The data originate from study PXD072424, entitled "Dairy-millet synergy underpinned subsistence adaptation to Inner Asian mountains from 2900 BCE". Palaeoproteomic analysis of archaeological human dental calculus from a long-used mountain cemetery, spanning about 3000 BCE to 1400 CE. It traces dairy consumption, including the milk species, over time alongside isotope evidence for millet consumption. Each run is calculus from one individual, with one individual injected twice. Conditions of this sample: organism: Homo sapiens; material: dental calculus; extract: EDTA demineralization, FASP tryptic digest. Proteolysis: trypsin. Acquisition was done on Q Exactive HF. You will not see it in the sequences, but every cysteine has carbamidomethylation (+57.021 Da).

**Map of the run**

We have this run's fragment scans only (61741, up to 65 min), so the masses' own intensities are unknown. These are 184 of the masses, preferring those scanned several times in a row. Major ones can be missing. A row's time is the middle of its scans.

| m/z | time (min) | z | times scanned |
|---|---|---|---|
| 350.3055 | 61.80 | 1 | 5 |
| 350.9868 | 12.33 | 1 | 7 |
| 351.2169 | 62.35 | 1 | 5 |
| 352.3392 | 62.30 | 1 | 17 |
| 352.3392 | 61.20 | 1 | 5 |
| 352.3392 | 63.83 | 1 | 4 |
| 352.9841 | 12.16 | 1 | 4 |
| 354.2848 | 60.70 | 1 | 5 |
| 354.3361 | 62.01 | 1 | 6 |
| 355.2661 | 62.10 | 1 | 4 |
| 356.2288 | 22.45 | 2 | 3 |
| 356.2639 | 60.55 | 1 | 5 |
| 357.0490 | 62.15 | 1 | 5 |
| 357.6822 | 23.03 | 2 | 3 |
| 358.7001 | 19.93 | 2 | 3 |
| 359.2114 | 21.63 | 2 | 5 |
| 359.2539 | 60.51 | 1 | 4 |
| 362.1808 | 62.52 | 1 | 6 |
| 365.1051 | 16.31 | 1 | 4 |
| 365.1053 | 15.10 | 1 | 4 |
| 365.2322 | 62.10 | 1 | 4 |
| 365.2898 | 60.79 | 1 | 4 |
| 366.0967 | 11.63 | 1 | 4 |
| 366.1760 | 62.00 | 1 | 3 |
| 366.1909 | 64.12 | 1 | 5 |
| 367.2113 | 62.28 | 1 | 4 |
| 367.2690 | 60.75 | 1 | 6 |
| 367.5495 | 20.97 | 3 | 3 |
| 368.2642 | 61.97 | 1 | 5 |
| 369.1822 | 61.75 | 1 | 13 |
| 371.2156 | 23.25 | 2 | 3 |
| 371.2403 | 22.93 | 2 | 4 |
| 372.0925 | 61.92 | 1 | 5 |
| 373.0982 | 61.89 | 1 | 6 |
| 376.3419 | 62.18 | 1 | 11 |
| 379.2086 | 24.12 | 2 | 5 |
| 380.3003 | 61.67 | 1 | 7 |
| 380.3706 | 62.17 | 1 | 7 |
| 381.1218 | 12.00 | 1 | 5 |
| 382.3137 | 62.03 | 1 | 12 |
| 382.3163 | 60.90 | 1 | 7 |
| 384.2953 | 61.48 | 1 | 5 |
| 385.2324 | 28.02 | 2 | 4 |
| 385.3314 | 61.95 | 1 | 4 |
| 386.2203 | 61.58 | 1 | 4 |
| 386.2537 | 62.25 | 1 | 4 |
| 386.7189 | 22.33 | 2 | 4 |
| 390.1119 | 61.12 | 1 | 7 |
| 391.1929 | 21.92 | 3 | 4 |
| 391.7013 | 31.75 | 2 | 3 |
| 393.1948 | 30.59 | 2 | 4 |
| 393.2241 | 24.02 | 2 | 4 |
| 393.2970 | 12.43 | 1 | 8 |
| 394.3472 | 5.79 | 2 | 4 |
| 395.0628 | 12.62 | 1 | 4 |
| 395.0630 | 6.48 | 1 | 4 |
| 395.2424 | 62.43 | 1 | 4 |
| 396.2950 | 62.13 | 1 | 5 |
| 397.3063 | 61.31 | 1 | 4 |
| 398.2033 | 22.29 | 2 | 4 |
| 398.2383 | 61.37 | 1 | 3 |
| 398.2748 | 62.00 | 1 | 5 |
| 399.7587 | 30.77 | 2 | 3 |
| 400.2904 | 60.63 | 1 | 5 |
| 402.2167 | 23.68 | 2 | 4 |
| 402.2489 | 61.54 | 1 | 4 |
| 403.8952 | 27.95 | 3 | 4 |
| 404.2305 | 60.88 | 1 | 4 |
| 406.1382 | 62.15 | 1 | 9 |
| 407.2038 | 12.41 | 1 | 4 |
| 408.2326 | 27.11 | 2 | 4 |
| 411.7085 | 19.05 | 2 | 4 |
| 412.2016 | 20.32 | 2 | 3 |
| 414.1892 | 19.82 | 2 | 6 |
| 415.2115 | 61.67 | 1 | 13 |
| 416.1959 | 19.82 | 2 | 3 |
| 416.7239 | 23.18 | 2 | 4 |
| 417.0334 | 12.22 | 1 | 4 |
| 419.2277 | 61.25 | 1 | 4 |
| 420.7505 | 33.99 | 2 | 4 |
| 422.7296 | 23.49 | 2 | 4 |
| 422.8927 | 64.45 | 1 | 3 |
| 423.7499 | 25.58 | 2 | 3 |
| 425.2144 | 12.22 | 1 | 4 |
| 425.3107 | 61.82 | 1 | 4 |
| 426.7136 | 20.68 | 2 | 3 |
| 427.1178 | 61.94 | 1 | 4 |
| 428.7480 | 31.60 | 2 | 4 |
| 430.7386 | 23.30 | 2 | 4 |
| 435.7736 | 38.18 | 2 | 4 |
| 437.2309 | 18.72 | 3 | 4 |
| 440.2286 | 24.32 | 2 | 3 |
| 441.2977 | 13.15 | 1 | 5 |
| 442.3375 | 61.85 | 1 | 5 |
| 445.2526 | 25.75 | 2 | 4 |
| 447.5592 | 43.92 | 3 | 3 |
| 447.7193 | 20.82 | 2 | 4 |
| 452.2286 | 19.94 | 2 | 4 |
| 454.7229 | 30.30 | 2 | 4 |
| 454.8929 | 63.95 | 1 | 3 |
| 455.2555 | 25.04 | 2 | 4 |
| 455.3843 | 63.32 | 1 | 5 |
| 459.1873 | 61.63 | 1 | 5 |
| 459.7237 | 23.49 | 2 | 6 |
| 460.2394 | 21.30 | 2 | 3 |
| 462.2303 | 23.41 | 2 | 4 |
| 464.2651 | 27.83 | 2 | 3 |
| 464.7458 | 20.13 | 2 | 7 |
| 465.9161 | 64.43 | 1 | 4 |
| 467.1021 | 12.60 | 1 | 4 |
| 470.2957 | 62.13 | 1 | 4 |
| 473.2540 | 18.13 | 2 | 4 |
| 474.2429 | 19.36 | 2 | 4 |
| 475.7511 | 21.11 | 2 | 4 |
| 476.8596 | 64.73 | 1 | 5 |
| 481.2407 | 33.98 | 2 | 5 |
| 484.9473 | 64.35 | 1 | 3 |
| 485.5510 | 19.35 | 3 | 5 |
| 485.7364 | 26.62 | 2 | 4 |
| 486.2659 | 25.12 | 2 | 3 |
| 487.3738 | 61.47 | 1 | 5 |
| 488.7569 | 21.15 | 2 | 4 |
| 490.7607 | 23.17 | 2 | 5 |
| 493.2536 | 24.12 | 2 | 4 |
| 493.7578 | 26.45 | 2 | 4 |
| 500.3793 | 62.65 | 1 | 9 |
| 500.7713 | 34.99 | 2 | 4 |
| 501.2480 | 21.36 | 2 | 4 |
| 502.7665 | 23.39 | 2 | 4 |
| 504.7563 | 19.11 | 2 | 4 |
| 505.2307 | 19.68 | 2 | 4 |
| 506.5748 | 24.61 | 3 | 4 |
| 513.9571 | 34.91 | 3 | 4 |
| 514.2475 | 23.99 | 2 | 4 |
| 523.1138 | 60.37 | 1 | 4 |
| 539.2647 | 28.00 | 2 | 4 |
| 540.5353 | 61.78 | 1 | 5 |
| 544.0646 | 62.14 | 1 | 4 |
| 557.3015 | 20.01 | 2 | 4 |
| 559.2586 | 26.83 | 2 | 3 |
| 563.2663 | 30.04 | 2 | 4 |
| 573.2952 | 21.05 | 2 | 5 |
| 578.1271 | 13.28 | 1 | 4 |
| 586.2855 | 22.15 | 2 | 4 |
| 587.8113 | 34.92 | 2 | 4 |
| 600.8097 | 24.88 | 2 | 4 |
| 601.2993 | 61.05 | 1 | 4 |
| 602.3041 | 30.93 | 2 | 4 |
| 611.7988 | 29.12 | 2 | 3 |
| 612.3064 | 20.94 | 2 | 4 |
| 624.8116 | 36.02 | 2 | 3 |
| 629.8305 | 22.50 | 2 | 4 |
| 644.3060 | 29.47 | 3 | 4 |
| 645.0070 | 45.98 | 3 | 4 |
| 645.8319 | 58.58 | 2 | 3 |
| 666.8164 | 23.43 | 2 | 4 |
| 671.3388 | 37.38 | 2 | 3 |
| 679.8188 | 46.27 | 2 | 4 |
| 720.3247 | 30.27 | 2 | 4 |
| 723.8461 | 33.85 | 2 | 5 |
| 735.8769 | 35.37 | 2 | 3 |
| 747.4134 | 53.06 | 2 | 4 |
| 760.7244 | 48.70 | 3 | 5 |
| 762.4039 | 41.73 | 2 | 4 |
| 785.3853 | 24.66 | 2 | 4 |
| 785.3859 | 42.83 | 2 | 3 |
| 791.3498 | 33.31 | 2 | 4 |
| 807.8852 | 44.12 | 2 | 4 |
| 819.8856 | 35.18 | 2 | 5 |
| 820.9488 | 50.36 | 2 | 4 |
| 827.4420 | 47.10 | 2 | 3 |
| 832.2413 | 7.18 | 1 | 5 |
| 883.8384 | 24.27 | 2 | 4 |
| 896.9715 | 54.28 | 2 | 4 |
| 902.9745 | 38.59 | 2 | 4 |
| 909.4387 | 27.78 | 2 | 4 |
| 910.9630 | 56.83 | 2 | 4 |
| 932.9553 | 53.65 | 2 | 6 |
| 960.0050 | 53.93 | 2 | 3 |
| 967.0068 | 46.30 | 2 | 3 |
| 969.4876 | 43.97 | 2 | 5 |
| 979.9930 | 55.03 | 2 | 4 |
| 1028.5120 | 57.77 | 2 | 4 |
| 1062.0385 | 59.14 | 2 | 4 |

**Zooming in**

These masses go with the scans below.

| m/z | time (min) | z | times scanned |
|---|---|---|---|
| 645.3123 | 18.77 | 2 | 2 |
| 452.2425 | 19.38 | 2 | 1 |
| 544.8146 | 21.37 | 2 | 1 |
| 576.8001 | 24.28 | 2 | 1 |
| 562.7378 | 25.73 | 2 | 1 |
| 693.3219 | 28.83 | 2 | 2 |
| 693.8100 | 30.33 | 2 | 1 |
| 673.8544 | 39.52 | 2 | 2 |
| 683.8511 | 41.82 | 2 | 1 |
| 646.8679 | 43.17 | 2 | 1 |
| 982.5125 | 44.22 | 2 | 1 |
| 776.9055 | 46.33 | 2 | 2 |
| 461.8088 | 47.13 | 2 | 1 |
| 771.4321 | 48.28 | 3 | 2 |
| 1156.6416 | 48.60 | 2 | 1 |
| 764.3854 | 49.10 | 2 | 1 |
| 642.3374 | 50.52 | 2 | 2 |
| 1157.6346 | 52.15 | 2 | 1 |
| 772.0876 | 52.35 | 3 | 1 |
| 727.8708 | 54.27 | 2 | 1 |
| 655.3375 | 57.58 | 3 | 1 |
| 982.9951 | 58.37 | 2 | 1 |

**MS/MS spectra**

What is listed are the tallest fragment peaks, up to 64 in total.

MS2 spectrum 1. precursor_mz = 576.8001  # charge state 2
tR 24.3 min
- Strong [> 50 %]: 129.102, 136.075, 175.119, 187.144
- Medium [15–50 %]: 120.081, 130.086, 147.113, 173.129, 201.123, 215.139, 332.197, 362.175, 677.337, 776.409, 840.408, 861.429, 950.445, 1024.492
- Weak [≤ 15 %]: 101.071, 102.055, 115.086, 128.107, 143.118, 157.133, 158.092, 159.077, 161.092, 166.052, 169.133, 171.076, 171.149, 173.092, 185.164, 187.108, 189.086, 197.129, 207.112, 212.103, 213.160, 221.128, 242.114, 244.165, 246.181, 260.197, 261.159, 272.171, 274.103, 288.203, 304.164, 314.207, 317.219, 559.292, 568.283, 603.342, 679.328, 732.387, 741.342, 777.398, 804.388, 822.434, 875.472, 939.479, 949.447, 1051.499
Matched peaks: 175.119 y1, 288.203 y2, 603.342 y5, 732.387 y6, 861.429 y7, 1024.492 y8, 158.092 y1-NH3, 568.283 parent-NH3(2+), 102.055 imm E, 136.075 imm Y
Proposed sequence: KYEEEVSLR
ID confidence: 95%
Lower-ranked matches: none

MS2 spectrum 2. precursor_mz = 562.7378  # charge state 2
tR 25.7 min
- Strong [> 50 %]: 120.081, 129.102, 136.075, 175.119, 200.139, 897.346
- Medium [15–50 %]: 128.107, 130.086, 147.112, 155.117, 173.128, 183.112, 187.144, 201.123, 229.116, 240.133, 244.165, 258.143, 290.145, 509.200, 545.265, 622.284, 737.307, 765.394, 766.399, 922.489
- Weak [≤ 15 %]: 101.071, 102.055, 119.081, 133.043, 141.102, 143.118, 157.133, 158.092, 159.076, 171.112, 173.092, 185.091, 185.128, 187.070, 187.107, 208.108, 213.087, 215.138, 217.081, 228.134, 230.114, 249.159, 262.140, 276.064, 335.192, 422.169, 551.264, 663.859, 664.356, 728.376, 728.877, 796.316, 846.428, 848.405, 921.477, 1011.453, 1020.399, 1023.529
Matched peaks: 147.112 y1, 262.140 y2, 422.169 y3, 509.200 y4, 622.284 y5, 737.307 y6, 897.346 y7, 228.134 b2, 129.102 y1-H2O, 130.086 y1-NH3, 200.139 a2, 133.043 imm C(cam)
Proposed sequence: NICDISCDK
ID confidence: 99%
Lower-ranked matches: none

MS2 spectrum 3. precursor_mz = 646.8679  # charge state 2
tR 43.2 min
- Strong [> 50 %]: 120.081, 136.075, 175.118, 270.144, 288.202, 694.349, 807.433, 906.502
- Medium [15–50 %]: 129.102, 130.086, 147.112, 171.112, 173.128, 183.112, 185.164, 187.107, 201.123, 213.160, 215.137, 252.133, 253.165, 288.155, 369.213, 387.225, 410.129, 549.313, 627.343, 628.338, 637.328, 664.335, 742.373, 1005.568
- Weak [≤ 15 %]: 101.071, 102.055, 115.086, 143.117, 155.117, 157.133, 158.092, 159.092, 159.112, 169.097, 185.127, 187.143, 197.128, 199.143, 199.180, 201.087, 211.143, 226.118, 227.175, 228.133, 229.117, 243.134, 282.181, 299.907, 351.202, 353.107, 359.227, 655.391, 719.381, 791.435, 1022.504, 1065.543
Matched peaks: 175.118 y1, 288.202 y2, 637.328 y5, 694.349 y6, 807.433 y7, 906.502 y8, 1005.568 y9, 187.107 b2, 288.155 b3, 387.225 b4, 158.092 y1-NH3, 169.097 b2-H2O, 270.144 b3-H2O, 369.213 b4-H2O, 159.112 a2, 359.227 a4, 143.117 int. LG-CO, 171.112 int. LG, 173.128 int. TV-CO, 183.112 int. TV-H2O, 185.164 int. VL-CO, 199.143 int. VV, 201.123 int. TV, 213.160 int. VL, 229.117 int. DL, 136.075 imm Y
Proposed sequence: VSTVVLGAYDLR
ID confidence: 99%
Lower-ranked matches: none

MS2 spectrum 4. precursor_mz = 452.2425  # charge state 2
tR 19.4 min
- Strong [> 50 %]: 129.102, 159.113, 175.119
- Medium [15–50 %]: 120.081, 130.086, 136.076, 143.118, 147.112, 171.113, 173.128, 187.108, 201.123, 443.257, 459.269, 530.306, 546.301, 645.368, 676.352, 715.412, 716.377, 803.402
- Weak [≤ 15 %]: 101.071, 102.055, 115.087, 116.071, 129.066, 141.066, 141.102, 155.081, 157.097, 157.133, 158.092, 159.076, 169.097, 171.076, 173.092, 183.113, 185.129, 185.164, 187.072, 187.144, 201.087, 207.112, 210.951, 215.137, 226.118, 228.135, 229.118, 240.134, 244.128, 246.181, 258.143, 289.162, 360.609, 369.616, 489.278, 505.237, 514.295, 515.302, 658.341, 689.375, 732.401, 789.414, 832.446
Matched peaks: 175.119 y1, 289.162 y3, 459.269 y5, 530.306 y6, 716.377 y8, 803.402 y9, 187.108 b2, 244.128 b3, 158.092 y1-NH3, 169.097 b2-H2O, 226.118 b3-H2O, 159.113 a2, 228.135 int. GIG, 102.055 imm E
Proposed sequence: VSGEAGIGGR as its M+1 isotope
ID confidence: 99%
Lower-ranked matches: none

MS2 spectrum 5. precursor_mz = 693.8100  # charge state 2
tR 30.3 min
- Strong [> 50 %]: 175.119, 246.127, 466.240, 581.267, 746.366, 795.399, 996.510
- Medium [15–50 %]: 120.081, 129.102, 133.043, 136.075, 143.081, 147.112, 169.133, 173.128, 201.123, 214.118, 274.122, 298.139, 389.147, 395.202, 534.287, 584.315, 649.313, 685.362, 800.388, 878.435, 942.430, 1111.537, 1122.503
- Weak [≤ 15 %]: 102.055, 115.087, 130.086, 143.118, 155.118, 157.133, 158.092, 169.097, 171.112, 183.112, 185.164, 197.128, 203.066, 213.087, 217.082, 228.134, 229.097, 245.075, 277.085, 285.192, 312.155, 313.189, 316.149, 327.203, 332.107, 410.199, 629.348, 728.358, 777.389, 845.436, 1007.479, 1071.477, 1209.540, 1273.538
Matched peaks: 175.119 y1, 395.202 y3, 466.240 y4, 581.267 y5, 795.399 y7, 942.430 y8, 1071.477 y9, 1273.538 y11, 201.123 b2, 316.149 b3, 158.092 y1-NH3, 777.389 y7-H2O, 878.435 y8-CH4SO, 1007.479 y9-CH4SO, 1122.503 y10-CH4SO, 1209.540 y11-CH4SO, 183.112 b2-H2O, 298.139 b3-H2O, 173.128 a2, 332.107 int. SN[+0.9840]E, 102.055 imm E, 136.075 imm Y
Proposed sequence: LSN[+0.9840]EM[+15.9949]TLDAGYR
ID confidence: 99%
Lower-ranked matches: none

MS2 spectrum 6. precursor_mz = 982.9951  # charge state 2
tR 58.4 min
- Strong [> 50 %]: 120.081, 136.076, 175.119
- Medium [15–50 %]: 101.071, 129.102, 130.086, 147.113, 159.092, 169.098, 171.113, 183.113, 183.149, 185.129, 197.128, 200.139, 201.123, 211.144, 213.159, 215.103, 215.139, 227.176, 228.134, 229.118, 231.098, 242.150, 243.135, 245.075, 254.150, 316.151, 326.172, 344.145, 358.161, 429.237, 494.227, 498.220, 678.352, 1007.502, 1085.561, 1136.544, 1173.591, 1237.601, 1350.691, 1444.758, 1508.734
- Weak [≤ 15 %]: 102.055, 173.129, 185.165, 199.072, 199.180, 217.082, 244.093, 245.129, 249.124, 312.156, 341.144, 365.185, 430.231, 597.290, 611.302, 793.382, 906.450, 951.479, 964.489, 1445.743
Matched peaks: 147.113 y1, 365.185 y3, 494.227 y4, 678.352 y6, 793.382 y7, 906.450 y8, 1007.502 y9, 1136.544 y10, 1237.601 y11, 1350.691 y12, 229.118 b2, 358.161 b3, 129.102 y1-H2O, 130.086 y1-NH3, 200.139 y2-H2O, 430.231 y4-CH4SO, 597.290 b6-H2O, 201.123 a2, 102.055 imm E
Proposed sequence: LN[+0.9840]Q[+0.9840]IGSLTETLDAIEM[+15.9949]AK
ID confidence: 95%
Lower-ranked matches: none

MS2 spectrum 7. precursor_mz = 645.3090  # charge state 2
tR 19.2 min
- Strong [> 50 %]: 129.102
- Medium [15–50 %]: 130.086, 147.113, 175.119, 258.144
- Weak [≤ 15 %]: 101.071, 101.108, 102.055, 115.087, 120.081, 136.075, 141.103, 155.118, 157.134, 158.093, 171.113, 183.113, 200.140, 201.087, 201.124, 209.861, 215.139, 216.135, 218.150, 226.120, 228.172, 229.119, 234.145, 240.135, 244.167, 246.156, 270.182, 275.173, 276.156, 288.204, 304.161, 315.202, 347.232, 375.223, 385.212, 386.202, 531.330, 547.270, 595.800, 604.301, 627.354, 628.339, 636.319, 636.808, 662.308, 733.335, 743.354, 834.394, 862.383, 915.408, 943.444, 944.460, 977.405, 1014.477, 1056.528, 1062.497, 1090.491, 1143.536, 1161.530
Matched peaks: 147.113 y1, 276.156 y2, 375.223 y3, 547.270 y5, 662.308 y6, 733.335 y7, 862.383 y8, 977.405 y9, 1090.491 y10, 1161.530 y11, 200.140 b2, 628.339 b6, 743.354 b7, 915.408 b9, 1014.477 b10, 1143.536 b11, 129.102 y1-H2O, 130.086 y1-NH3, 258.144 y2-H2O, 183.113 b2-NH3, 101.108 a1, 636.319 parent-H2O(2+), 636.808 parent-NH3(2+), 102.055 imm E
Proposed sequence: KALDEAN[+0.9840]GDVEK
ID confidence: 90%
Lower-ranked matches: none

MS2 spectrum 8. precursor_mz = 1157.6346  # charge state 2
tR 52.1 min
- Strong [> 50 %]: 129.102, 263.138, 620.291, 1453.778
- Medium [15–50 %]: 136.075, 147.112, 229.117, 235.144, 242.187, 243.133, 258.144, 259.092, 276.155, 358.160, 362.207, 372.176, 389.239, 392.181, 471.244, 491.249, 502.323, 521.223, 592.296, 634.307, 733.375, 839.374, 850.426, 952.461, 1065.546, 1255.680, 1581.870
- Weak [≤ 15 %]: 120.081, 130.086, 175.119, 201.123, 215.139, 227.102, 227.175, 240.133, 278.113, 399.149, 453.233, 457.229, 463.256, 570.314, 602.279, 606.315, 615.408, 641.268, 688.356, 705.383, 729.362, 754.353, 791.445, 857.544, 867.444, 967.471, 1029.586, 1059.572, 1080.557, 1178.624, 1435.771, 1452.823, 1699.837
Matched peaks: 147.112 y1, 276.155 y2, 389.239 y3, 502.323 y4, 615.408 y5, 1029.586 y9, 1255.680 y11, 1453.778 y13, 1581.870 y14, 791.445 y14(2+), 263.138 b2, 362.207 b3, 491.249 b4, 620.291 b5, 733.375 b6, 1059.572 b9, 729.362 b13(2+), 1699.837 b15, 850.426 b15(2+), 129.102 y1-H2O, 130.086 y1-NH3, 258.144 y2-H2O, 1435.771 y13-H2O, 602.279 b5-H2O, 235.144 a2, 463.256 a4, 592.296 a5, 705.383 a6, 201.123 int. VE-CO, 215.139 int. EL-CO, 227.102 int. PE, 227.175 int. IL, 229.117 int. VE, 242.187 int. LK, 243.133 int. EL, 259.092 int. EE, 358.160 int. VEE, 372.176 int. EEL, 392.181 int. YVE, 399.149 int. PEGN[+0.9840], 471.244 int. VEEL, 521.223 int. YVEE, 136.075 imm Y
Proposed sequence: VYVEELKPTPEGN[+0.9840]LEILLQ[+0.9840]K
ID confidence: 95%
Lower-ranked matches: none

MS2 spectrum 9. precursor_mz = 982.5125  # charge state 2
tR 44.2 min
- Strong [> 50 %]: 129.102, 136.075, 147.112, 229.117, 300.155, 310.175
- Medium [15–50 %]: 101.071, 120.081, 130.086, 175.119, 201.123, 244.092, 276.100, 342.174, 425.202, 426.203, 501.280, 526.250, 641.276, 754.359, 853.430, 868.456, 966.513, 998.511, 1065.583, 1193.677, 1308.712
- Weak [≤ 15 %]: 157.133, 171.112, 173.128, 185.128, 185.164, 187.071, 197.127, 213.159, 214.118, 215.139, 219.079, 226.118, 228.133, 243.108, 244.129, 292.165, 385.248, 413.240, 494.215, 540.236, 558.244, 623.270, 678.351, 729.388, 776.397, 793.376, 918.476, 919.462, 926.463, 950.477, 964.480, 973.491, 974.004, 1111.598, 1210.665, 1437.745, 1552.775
Matched peaks: 147.112 y1, 310.175 y2, 425.202 y3, 526.250 y4, 641.276 y5, 754.359 y6, 853.430 y7, 966.513 y8, 1065.583 y9, 1193.677 y10, 1308.712 y11, 1437.745 y12, 776.397 y13(2+), 868.456 y15(2+), 229.117 b2, 300.155 b3, 413.240 b4, 998.511 b9, 1111.598 b10, 1210.665 b11, 129.102 y1-H2O, 130.086 y1-NH3, 292.165 y2-H2O, 623.270 y5-H2O, 201.123 a2, 974.004 parent-NH3(2+), 157.133 int. AL-CO, 185.128 int. AL, 185.164 int. VL-CO, 187.071 int. DA, 213.159 int. VL, 228.133 int. LN, 244.092 int. NE, 244.129 int. N[+0.9840]K, 136.075 imm Y
Proposed sequence: IDALNEN[+0.9840]KVLVLDTDYK
ID confidence: 99%
Lower-ranked matches: none

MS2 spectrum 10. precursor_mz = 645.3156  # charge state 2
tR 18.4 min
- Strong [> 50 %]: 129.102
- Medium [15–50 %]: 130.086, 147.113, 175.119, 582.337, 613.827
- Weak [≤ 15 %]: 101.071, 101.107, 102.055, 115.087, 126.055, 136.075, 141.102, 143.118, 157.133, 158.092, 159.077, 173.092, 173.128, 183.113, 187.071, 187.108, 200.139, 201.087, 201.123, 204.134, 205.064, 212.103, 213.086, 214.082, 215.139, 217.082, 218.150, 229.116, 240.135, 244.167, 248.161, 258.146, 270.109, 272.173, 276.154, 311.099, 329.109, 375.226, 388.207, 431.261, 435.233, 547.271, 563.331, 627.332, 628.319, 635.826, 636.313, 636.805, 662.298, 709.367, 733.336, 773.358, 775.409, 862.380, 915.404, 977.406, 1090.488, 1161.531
The same precursor as scan 7. Shared peaks include scan 7's y3, y5, y6, y7, y8, y9, y10 and y11.
Matched peaks: 147.113 y1, 276.154 y2, 375.226 y3, 547.271 y5, 662.298 y6, 733.336 y7, 862.380 y8, 977.406 y9, 1090.488 y10, 1161.531 y11, 200.139 b2, 915.404 b9, 129.102 y1-H2O, 130.086 y1-NH3, 258.146 y2-H2O, 183.113 b2-NH3, 101.107 a1, 636.313 parent-H2O(2+), 636.805 parent-NH3(2+), 102.055 imm E
Proposed sequence: KALDEAN[+0.9840]GDVEK
ID confidence: 98%
Lower-ranked matches: none

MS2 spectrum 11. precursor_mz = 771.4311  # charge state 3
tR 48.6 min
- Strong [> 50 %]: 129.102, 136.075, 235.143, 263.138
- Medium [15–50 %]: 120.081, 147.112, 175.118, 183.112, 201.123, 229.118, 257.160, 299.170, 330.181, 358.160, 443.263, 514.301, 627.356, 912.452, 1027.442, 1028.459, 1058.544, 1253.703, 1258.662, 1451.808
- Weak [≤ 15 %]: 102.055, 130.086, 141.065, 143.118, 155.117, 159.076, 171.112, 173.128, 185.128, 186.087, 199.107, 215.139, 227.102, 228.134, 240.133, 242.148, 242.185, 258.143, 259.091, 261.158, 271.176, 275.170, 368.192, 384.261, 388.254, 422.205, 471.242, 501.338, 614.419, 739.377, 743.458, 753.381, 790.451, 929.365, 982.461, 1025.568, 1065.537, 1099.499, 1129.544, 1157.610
Relative to scan 8, the neutral mass is about 1.98 Da lighter. Shared peaks include that scan's b2 and y1. Moved by the same mass, divided by the ion's charge: scan 8's y11 to 1253.703, y13 to 1451.808, y14(2+) to 790.451.
Matched peaks: 147.112 y1, 275.170 y2, 388.254 y3, 501.338 y4, 614.419 y5, 743.458 y6, 1253.703 y11, 627.356 y11(2+), 1451.808 y13, 790.451 y14(2+), 1025.568 y18(2+), 263.138 b2, 129.102 y1-H2O, 130.086 y1-NH3, 257.160 y2-H2O, 258.143 y2-NH3, 235.143 a2, 358.160 int. VEE, 471.242 int. VEEL, 102.055 imm E, 136.075 imm Y
Proposed sequence: VYVEELKPTPEGNLEILLQK
ID confidence: 99%
Lower-ranked matches: none

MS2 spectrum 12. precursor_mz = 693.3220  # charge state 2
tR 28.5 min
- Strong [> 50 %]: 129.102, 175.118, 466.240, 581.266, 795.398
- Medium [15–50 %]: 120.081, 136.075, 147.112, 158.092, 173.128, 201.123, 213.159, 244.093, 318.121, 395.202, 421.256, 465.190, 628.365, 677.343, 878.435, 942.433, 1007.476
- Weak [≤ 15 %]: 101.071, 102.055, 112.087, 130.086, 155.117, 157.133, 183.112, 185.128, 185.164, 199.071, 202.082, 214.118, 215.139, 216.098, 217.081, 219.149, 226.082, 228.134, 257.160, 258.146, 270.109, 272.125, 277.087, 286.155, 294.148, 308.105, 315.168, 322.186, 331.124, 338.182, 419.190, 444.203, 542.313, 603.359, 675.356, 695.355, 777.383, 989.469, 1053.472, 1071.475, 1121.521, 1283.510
Relative to scan 5, this peptide measures about 0.98 Da lighter. The peaks in common include that scan's b2, y1, y3, y4, y5, y7, y8 and y9. Moved by the same mass: scan 5's b3 to 315.168.
Matched peaks: 175.118 y1, 338.182 y2, 395.202 y3, 466.240 y4, 581.266 y5, 795.398 y7, 942.433 y8, 1071.475 y9, 201.123 b2, 315.168 b3, 444.203 b4, 158.092 y1-NH3, 777.383 y7-H2O, 878.435 y8-CH4SO, 1007.476 y9-CH4SO, 1053.472 y9-H2O, 1121.521 y10-CH4SO, 183.112 b2-H2O, 173.128 a2, 202.082 int. SN, 215.139 int. TL, 216.098 int. NE-CO, 226.082 int. NE-H2O, 244.093 int. NE, 277.087 int. EM[+15.9949], 331.124 int. SNE, 102.055 imm E, 112.087 imm R-NH3, 136.075 imm Y
Proposed sequence: LSNEM[+15.9949]TLDAGYR
ID confidence: 99%
Lower-ranked matches: none

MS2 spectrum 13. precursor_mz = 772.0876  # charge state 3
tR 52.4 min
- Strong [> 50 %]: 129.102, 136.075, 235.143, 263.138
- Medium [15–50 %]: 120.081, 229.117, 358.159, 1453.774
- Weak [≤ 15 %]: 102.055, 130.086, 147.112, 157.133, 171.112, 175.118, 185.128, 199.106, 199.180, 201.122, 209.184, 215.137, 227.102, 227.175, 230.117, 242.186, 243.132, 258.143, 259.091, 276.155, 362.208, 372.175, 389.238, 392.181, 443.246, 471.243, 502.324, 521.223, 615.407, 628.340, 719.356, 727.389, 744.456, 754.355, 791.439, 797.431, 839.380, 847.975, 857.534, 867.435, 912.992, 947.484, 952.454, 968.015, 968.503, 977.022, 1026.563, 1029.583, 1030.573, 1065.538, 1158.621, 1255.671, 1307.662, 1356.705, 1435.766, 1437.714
Same neutral mass as scan 8, at another charge and at about the same time. Shared peaks include scan 8's y2, y3, y4, y5, y9, y11, y13 and y14(2+).
Matched peaks: 147.112 y1, 276.155 y2, 389.238 y3, 502.324 y4, 615.407 y5, 744.456 y6, 857.534 y7, 1029.583 y9, 1158.621 y10, 1255.671 y11, 628.340 y11(2+), 1356.705 y12, 1453.774 y13, 727.389 y13(2+), 791.439 y14(2+), 847.975 y15(2+), 977.022 y17(2+), 1026.563 y18(2+), 263.138 b2, 362.208 b3, 129.102 y1-H2O, 130.086 y1-NH3, 258.143 y2-H2O, 1435.766 y13-H2O, 968.015 y17-H2O(2+), 968.503 y17-NH3(2+), 471.243 b8-NH3(2+), 235.143 a2, 171.112 int. PT-CO, 199.106 int. PT, 199.180 int. IL-CO, 201.122 int. VE-CO, 215.137 int. EL-CO, 227.102 int. PE, 227.175 int. IL, 229.117 int. VE, 242.186 int. LK, 243.132 int. EL, 259.091 int. EE, 358.159 int. VEE, 372.175 int. EEL, 392.181 int. YVE, 521.223 int. YVEE, 102.055 imm E, 136.075 imm Y
Proposed sequence: VYVEELKPTPEGN[+0.9840]LEILLQ[+0.9840]K
ID confidence: 98%
Lower-ranked matches: none

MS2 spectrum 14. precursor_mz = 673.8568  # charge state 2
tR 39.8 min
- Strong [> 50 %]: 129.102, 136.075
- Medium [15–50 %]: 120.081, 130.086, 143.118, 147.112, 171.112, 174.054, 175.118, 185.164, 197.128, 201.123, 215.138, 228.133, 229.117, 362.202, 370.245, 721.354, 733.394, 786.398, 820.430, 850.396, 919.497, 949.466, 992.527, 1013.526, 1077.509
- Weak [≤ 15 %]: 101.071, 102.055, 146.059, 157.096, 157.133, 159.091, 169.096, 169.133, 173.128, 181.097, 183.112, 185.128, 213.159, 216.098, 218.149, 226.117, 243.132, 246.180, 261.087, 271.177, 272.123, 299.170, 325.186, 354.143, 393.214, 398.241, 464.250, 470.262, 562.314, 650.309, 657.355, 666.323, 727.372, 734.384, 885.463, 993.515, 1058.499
Matched peaks: 147.112 y1, 246.180 y2, 393.214 y3, 464.250 y4, 650.309 y6, 721.354 y7, 850.396 y8, 949.466 y9, 1077.509 y11, 171.112 b2, 398.241 b5, 129.102 y1-H2O, 130.086 y1-NH3, 657.355 y7-CH4SO, 786.398 y8-CH4SO, 885.463 y9-CH4SO, 1013.526 y11-CH4SO, 143.118 a2, 370.245 a5, 228.133 int. VGA, 272.123 int. EAA, 102.055 imm E
Proposed sequence: GLVGAVEAADAM[+15.9949]VK
ID confidence: 99%
Lower-ranked matches: none

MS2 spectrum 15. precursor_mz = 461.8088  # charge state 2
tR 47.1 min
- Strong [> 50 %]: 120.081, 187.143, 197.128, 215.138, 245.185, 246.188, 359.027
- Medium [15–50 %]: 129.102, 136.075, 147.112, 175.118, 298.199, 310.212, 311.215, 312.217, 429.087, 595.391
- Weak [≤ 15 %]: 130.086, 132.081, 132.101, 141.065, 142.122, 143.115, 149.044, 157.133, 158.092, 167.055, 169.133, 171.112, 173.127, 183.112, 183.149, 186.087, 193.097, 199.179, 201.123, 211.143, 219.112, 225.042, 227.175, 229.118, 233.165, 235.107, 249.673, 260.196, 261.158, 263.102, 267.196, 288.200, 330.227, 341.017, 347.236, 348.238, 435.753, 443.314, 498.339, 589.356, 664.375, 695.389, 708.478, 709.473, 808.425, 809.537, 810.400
Matched peaks: 175.118 y1, 288.200 y2, 498.339 y4, 249.673 y4(2+), 595.391 y5, 298.199 y5(2+), 708.478 y6, 215.138 b2, 158.092 y1-NH3, 197.128 b2-H2O, 310.212 b3-H2O, 187.143 a2
Proposed sequence: ITIPPILR
ID confidence: 99%
Lower-ranked matches: none

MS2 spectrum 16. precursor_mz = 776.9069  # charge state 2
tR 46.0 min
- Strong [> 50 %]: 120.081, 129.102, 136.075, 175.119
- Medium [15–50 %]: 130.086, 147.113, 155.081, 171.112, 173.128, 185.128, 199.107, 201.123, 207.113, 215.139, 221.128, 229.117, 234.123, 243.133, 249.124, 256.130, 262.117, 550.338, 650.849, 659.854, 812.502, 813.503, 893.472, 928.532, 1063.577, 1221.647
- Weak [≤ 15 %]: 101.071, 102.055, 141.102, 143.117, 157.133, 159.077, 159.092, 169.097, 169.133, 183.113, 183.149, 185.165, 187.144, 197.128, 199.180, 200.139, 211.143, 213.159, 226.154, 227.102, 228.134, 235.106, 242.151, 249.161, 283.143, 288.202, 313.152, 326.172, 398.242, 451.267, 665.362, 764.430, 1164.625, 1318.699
Matched peaks: 175.119 y1, 550.338 y4, 665.362 y5, 764.430 y6, 893.472 y7, 1063.577 y9, 1164.625 y10, 1221.647 y11, 1318.699 y12, 659.854 y12(2+), 235.106 b2, 650.849 y12-H2O(2+), 207.113 a2, 256.130 int. PGT, 313.152 int. PGTG, 102.055 imm E, 136.075 imm Y
Proposed sequence: YAPGTGIEVDLVYR
ID confidence: 99%
Lower-ranked matches: none

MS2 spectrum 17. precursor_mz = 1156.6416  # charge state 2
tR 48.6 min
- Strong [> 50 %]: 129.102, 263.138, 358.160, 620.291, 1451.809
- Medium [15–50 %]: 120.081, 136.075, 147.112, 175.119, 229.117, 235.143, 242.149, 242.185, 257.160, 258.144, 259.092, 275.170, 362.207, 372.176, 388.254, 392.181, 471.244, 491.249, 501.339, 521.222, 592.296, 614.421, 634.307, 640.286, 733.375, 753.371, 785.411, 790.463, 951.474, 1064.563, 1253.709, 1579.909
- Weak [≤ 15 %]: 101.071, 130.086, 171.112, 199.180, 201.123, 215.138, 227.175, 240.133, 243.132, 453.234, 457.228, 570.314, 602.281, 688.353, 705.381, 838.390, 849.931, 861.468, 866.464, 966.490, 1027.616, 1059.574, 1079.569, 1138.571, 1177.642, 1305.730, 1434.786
The same neutral mass as scan 11, in a different charge state and at about the same time. Shared peaks include scan 11's b2, y1, y2, y3, y4, y5, y11 and y13.
Matched peaks: 147.112 y1, 275.170 y2, 388.254 y3, 501.339 y4, 614.421 y5, 1027.616 y9, 1253.709 y11, 1451.809 y13, 1579.909 y14, 263.138 b2, 362.207 b3, 491.249 b4, 620.291 b5, 733.375 b6, 861.468 b7, 1059.574 b9, 785.411 b14(2+), 849.931 b15(2+), 129.102 y1-H2O, 130.086 y1-NH3, 257.160 y2-H2O, 258.144 y2-NH3, 1434.786 y13-NH3, 602.281 b5-H2O, 235.143 a2, 592.296 a5, 705.381 a6, 199.180 int. IL-CO, 201.123 int. VE-CO, 215.138 int. EL-CO, 227.175 int. IL, 229.117 int. VE, 242.149 int. LQ, 242.185 int. LK, 243.132 int. EL, 259.092 int. EE, 358.160 int. VEE, 372.176 int. EEL, 392.181 int. YVE, 471.244 int. VEEL, 521.222 int. YVEE, 101.071 imm Q, 136.075 imm Y
Proposed sequence: VYVEELKPTPEGNLEILLQK
ID confidence: 99%
Lower-ranked matches: none

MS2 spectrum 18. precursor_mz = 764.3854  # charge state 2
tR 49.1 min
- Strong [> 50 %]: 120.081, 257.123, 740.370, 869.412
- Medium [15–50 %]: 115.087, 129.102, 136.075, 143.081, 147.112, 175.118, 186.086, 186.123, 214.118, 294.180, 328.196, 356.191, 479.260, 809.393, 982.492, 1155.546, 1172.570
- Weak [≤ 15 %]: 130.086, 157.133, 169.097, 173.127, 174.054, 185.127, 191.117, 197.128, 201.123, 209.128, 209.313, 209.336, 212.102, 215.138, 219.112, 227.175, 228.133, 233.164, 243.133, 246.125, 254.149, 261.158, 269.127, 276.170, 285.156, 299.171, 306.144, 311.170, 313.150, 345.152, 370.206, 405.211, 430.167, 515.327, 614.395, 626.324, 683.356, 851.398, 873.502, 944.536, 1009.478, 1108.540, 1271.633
Matched peaks: 175.118 y1, 809.393 y7, 1009.478 y9, 1108.540 y10, 215.138 b2, 197.128 b2-H2O, 254.149 b3-H2O, 120.081 imm F
Proposed sequence: ITGFVAEPGGFEFR as its M+1 isotope
ID confidence: 80%
Lower-ranked matches: anything else (prob. 20%)

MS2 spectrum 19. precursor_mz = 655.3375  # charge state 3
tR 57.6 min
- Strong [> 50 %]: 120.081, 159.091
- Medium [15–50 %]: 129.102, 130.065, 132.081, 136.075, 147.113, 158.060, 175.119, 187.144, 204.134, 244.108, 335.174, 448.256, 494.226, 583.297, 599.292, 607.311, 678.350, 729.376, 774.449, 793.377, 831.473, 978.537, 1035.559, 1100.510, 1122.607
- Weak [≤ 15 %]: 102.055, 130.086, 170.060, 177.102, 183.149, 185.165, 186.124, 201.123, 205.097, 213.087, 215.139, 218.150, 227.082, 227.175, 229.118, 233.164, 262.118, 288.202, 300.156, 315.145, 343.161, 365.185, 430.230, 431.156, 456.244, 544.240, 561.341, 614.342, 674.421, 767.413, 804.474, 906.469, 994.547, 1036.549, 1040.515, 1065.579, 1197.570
Against scan 6, the neutral mass is about 0.98 Da lighter. Shared peaks include scan 6's b2, y1, y3, y4, y6 and y7.
Matched peaks: 147.113 y1, 218.150 y2, 365.185 y3, 494.226 y4, 607.311 y5, 678.350 y6, 793.377 y7, 229.118 b2, 129.102 y1-H2O, 130.086 y1-NH3, 430.230 y4-CH4SO, 729.376 y7-CH4SO, 201.123 a2, 102.055 imm E
Proposed sequence: LN[+0.9840]QIGSLTETLDAIEM[+15.9949]AK
ID confidence: 95%
Lower-ranked matches: none

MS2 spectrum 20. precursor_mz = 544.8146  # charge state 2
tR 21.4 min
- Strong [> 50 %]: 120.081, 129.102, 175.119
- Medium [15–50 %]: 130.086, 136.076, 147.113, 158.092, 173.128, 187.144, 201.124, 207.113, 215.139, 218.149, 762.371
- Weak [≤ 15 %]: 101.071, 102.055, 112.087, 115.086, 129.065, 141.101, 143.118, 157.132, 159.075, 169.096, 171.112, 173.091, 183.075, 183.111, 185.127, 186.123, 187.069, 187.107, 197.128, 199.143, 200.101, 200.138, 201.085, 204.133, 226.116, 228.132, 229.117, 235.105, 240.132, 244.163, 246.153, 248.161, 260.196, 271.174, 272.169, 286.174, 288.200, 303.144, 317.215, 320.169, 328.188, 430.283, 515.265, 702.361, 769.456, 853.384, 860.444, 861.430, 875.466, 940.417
Matched peaks: no assignments
Proposed sequence: unidentified

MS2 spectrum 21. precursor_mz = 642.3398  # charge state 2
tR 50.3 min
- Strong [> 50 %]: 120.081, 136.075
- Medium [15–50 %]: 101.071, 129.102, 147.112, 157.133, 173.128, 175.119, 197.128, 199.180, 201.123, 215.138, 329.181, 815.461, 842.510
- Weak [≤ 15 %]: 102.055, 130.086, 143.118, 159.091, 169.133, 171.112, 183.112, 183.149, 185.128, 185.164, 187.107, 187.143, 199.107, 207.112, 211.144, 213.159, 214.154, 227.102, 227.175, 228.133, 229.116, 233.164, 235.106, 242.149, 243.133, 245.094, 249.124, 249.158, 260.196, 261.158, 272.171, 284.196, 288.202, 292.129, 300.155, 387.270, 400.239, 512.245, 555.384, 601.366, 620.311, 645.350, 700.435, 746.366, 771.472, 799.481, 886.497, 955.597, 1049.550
Matched peaks: 175.119 y1, 288.202 y2, 645.350 y5, 815.461 y7, 886.497 y8, 1049.550 y9, 235.106 b2, 207.112 a2, 242.149 int. AGL, 292.129 int. YAG, 102.055 imm E, 120.081 imm F, 136.075 imm Y
Proposed sequence: FSYAGLVEEIR
ID confidence: 80%
Lower-ranked matches: anything else (prob. 20%)
Likely also present: TVQIAAVVDVIR (2+), giving 201.123 b2, 329.181 b3, 387.270 y3, 601.366 y5, 700.435 y6, 771.472 y7, 842.510 y8

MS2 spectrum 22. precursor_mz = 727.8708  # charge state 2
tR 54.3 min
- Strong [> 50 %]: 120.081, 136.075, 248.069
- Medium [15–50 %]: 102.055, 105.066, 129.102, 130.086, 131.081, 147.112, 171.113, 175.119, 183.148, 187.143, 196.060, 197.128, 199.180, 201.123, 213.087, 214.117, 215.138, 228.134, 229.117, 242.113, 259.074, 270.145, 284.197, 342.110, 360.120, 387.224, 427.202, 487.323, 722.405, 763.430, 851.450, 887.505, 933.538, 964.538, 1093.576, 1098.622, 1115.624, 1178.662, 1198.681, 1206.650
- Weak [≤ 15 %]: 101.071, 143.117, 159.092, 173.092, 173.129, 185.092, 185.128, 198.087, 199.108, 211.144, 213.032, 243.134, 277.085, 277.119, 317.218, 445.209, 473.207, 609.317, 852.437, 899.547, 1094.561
Matched peaks: 147.112 y1, 609.317 y5, 722.405 y6, 851.450 y7, 964.538 y8, 1178.662 y10, 277.085 b2, 129.102 y1-H2O, 130.086 y1-NH3, 213.087 b2-CH4SO, 259.074 b2-H2O, 360.120 b3-H2O, 473.207 b4-H2O, 102.055 a1, 120.081 imm F
Proposed sequence: EM[+15.9949]TLIELSEFVK
ID confidence: 90%
Lower-ranked matches: none

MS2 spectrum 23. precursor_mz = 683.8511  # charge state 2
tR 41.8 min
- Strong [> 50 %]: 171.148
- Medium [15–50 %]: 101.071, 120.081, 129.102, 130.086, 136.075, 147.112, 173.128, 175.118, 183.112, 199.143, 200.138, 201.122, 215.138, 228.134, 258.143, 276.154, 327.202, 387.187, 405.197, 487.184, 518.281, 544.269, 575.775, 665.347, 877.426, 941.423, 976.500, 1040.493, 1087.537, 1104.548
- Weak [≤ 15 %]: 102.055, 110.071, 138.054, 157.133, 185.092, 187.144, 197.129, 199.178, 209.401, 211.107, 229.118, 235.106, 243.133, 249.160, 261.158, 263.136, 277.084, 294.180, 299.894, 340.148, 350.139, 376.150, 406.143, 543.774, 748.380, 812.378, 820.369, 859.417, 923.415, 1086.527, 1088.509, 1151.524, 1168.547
Matched peaks: 147.112 y1, 276.154 y2, 405.197 y3, 518.281 y4, 665.347 y5, 812.378 y6, 941.423 y7, 1040.493 y8, 1168.547 y9, 199.143 b2, 327.202 b3, 129.102 y1-H2O, 130.086 y1-NH3, 258.143 y2-H2O, 387.187 y3-H2O, 748.380 y6-CH4SO, 877.426 y7-CH4SO, 923.415 y7-H2O, 976.500 y8-CH4SO, 1104.548 y9-CH4SO, 1151.524 y9-NH3, 575.775 y9-H2O(2+), 171.148 a2, 200.138 int. VQ-CO, 201.122 int. VE-CO, 211.107 int. VE-H2O, 215.138 int. IE-CO, 228.134 int. VQ, 229.118 int. VE, 243.133 int. IE, 261.158 int. FI, 277.084 int. EM[+15.9949], 376.150 int. VEM[+15.9949], 101.071 imm Q, 102.055 imm E, 120.081 imm F
Proposed sequence: VVQVEM[+15.9949]FIEEK
ID confidence: 99%
Lower-ranked matches: none

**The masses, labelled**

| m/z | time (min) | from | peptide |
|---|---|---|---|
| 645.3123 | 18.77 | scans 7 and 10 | KALDEAN[+0.9840]GDVEK |
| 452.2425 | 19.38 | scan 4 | VSGEAGIGGR as its M+1 isotope |
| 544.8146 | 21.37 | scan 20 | no label |
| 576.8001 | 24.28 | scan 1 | KYEEEVSLR |
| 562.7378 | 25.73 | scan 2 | NICDISCDK |
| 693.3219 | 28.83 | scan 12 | LSNEM[+15.9949]TLDAGYR |
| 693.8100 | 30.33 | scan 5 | LSN[+0.9840]EM[+15.9949]TLDAGYR |
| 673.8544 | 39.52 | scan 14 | GLVGAVEAADAM[+15.9949]VK |
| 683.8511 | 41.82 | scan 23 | VVQVEM[+15.9949]FIEEK |
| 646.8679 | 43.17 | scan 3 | VSTVVLGAYDLR |
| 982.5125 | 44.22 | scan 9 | IDALNEN[+0.9840]KVLVLDTDYK |
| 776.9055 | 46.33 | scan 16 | YAPGTGIEVDLVYR |
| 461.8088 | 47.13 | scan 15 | ITIPPILR |
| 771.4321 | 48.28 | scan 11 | VYVEELKPTPEGNLEILLQK |
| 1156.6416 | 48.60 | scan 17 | VYVEELKPTPEGNLEILLQK |
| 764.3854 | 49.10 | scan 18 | ITGFVAEPGGFEFR as its M+1 isotope (uncertain) |
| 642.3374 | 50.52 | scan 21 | FSYAGLVEEIR (uncertain) |
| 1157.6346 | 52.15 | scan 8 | VYVEELKPTPEGN[+0.9840]LEILLQ[+0.9840]K |
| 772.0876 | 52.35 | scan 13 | VYVEELKPTPEGN[+0.9840]LEILLQ[+0.9840]K |
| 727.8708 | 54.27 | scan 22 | EM[+15.9949]TLIELSEFVK |
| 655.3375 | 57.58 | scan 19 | LN[+0.9840]QIGSLTETLDAIEM[+15.9949]AK |
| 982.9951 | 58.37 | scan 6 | LN[+0.9840]Q[+0.9840]IGSLTETLDAIEM[+15.9949]AK |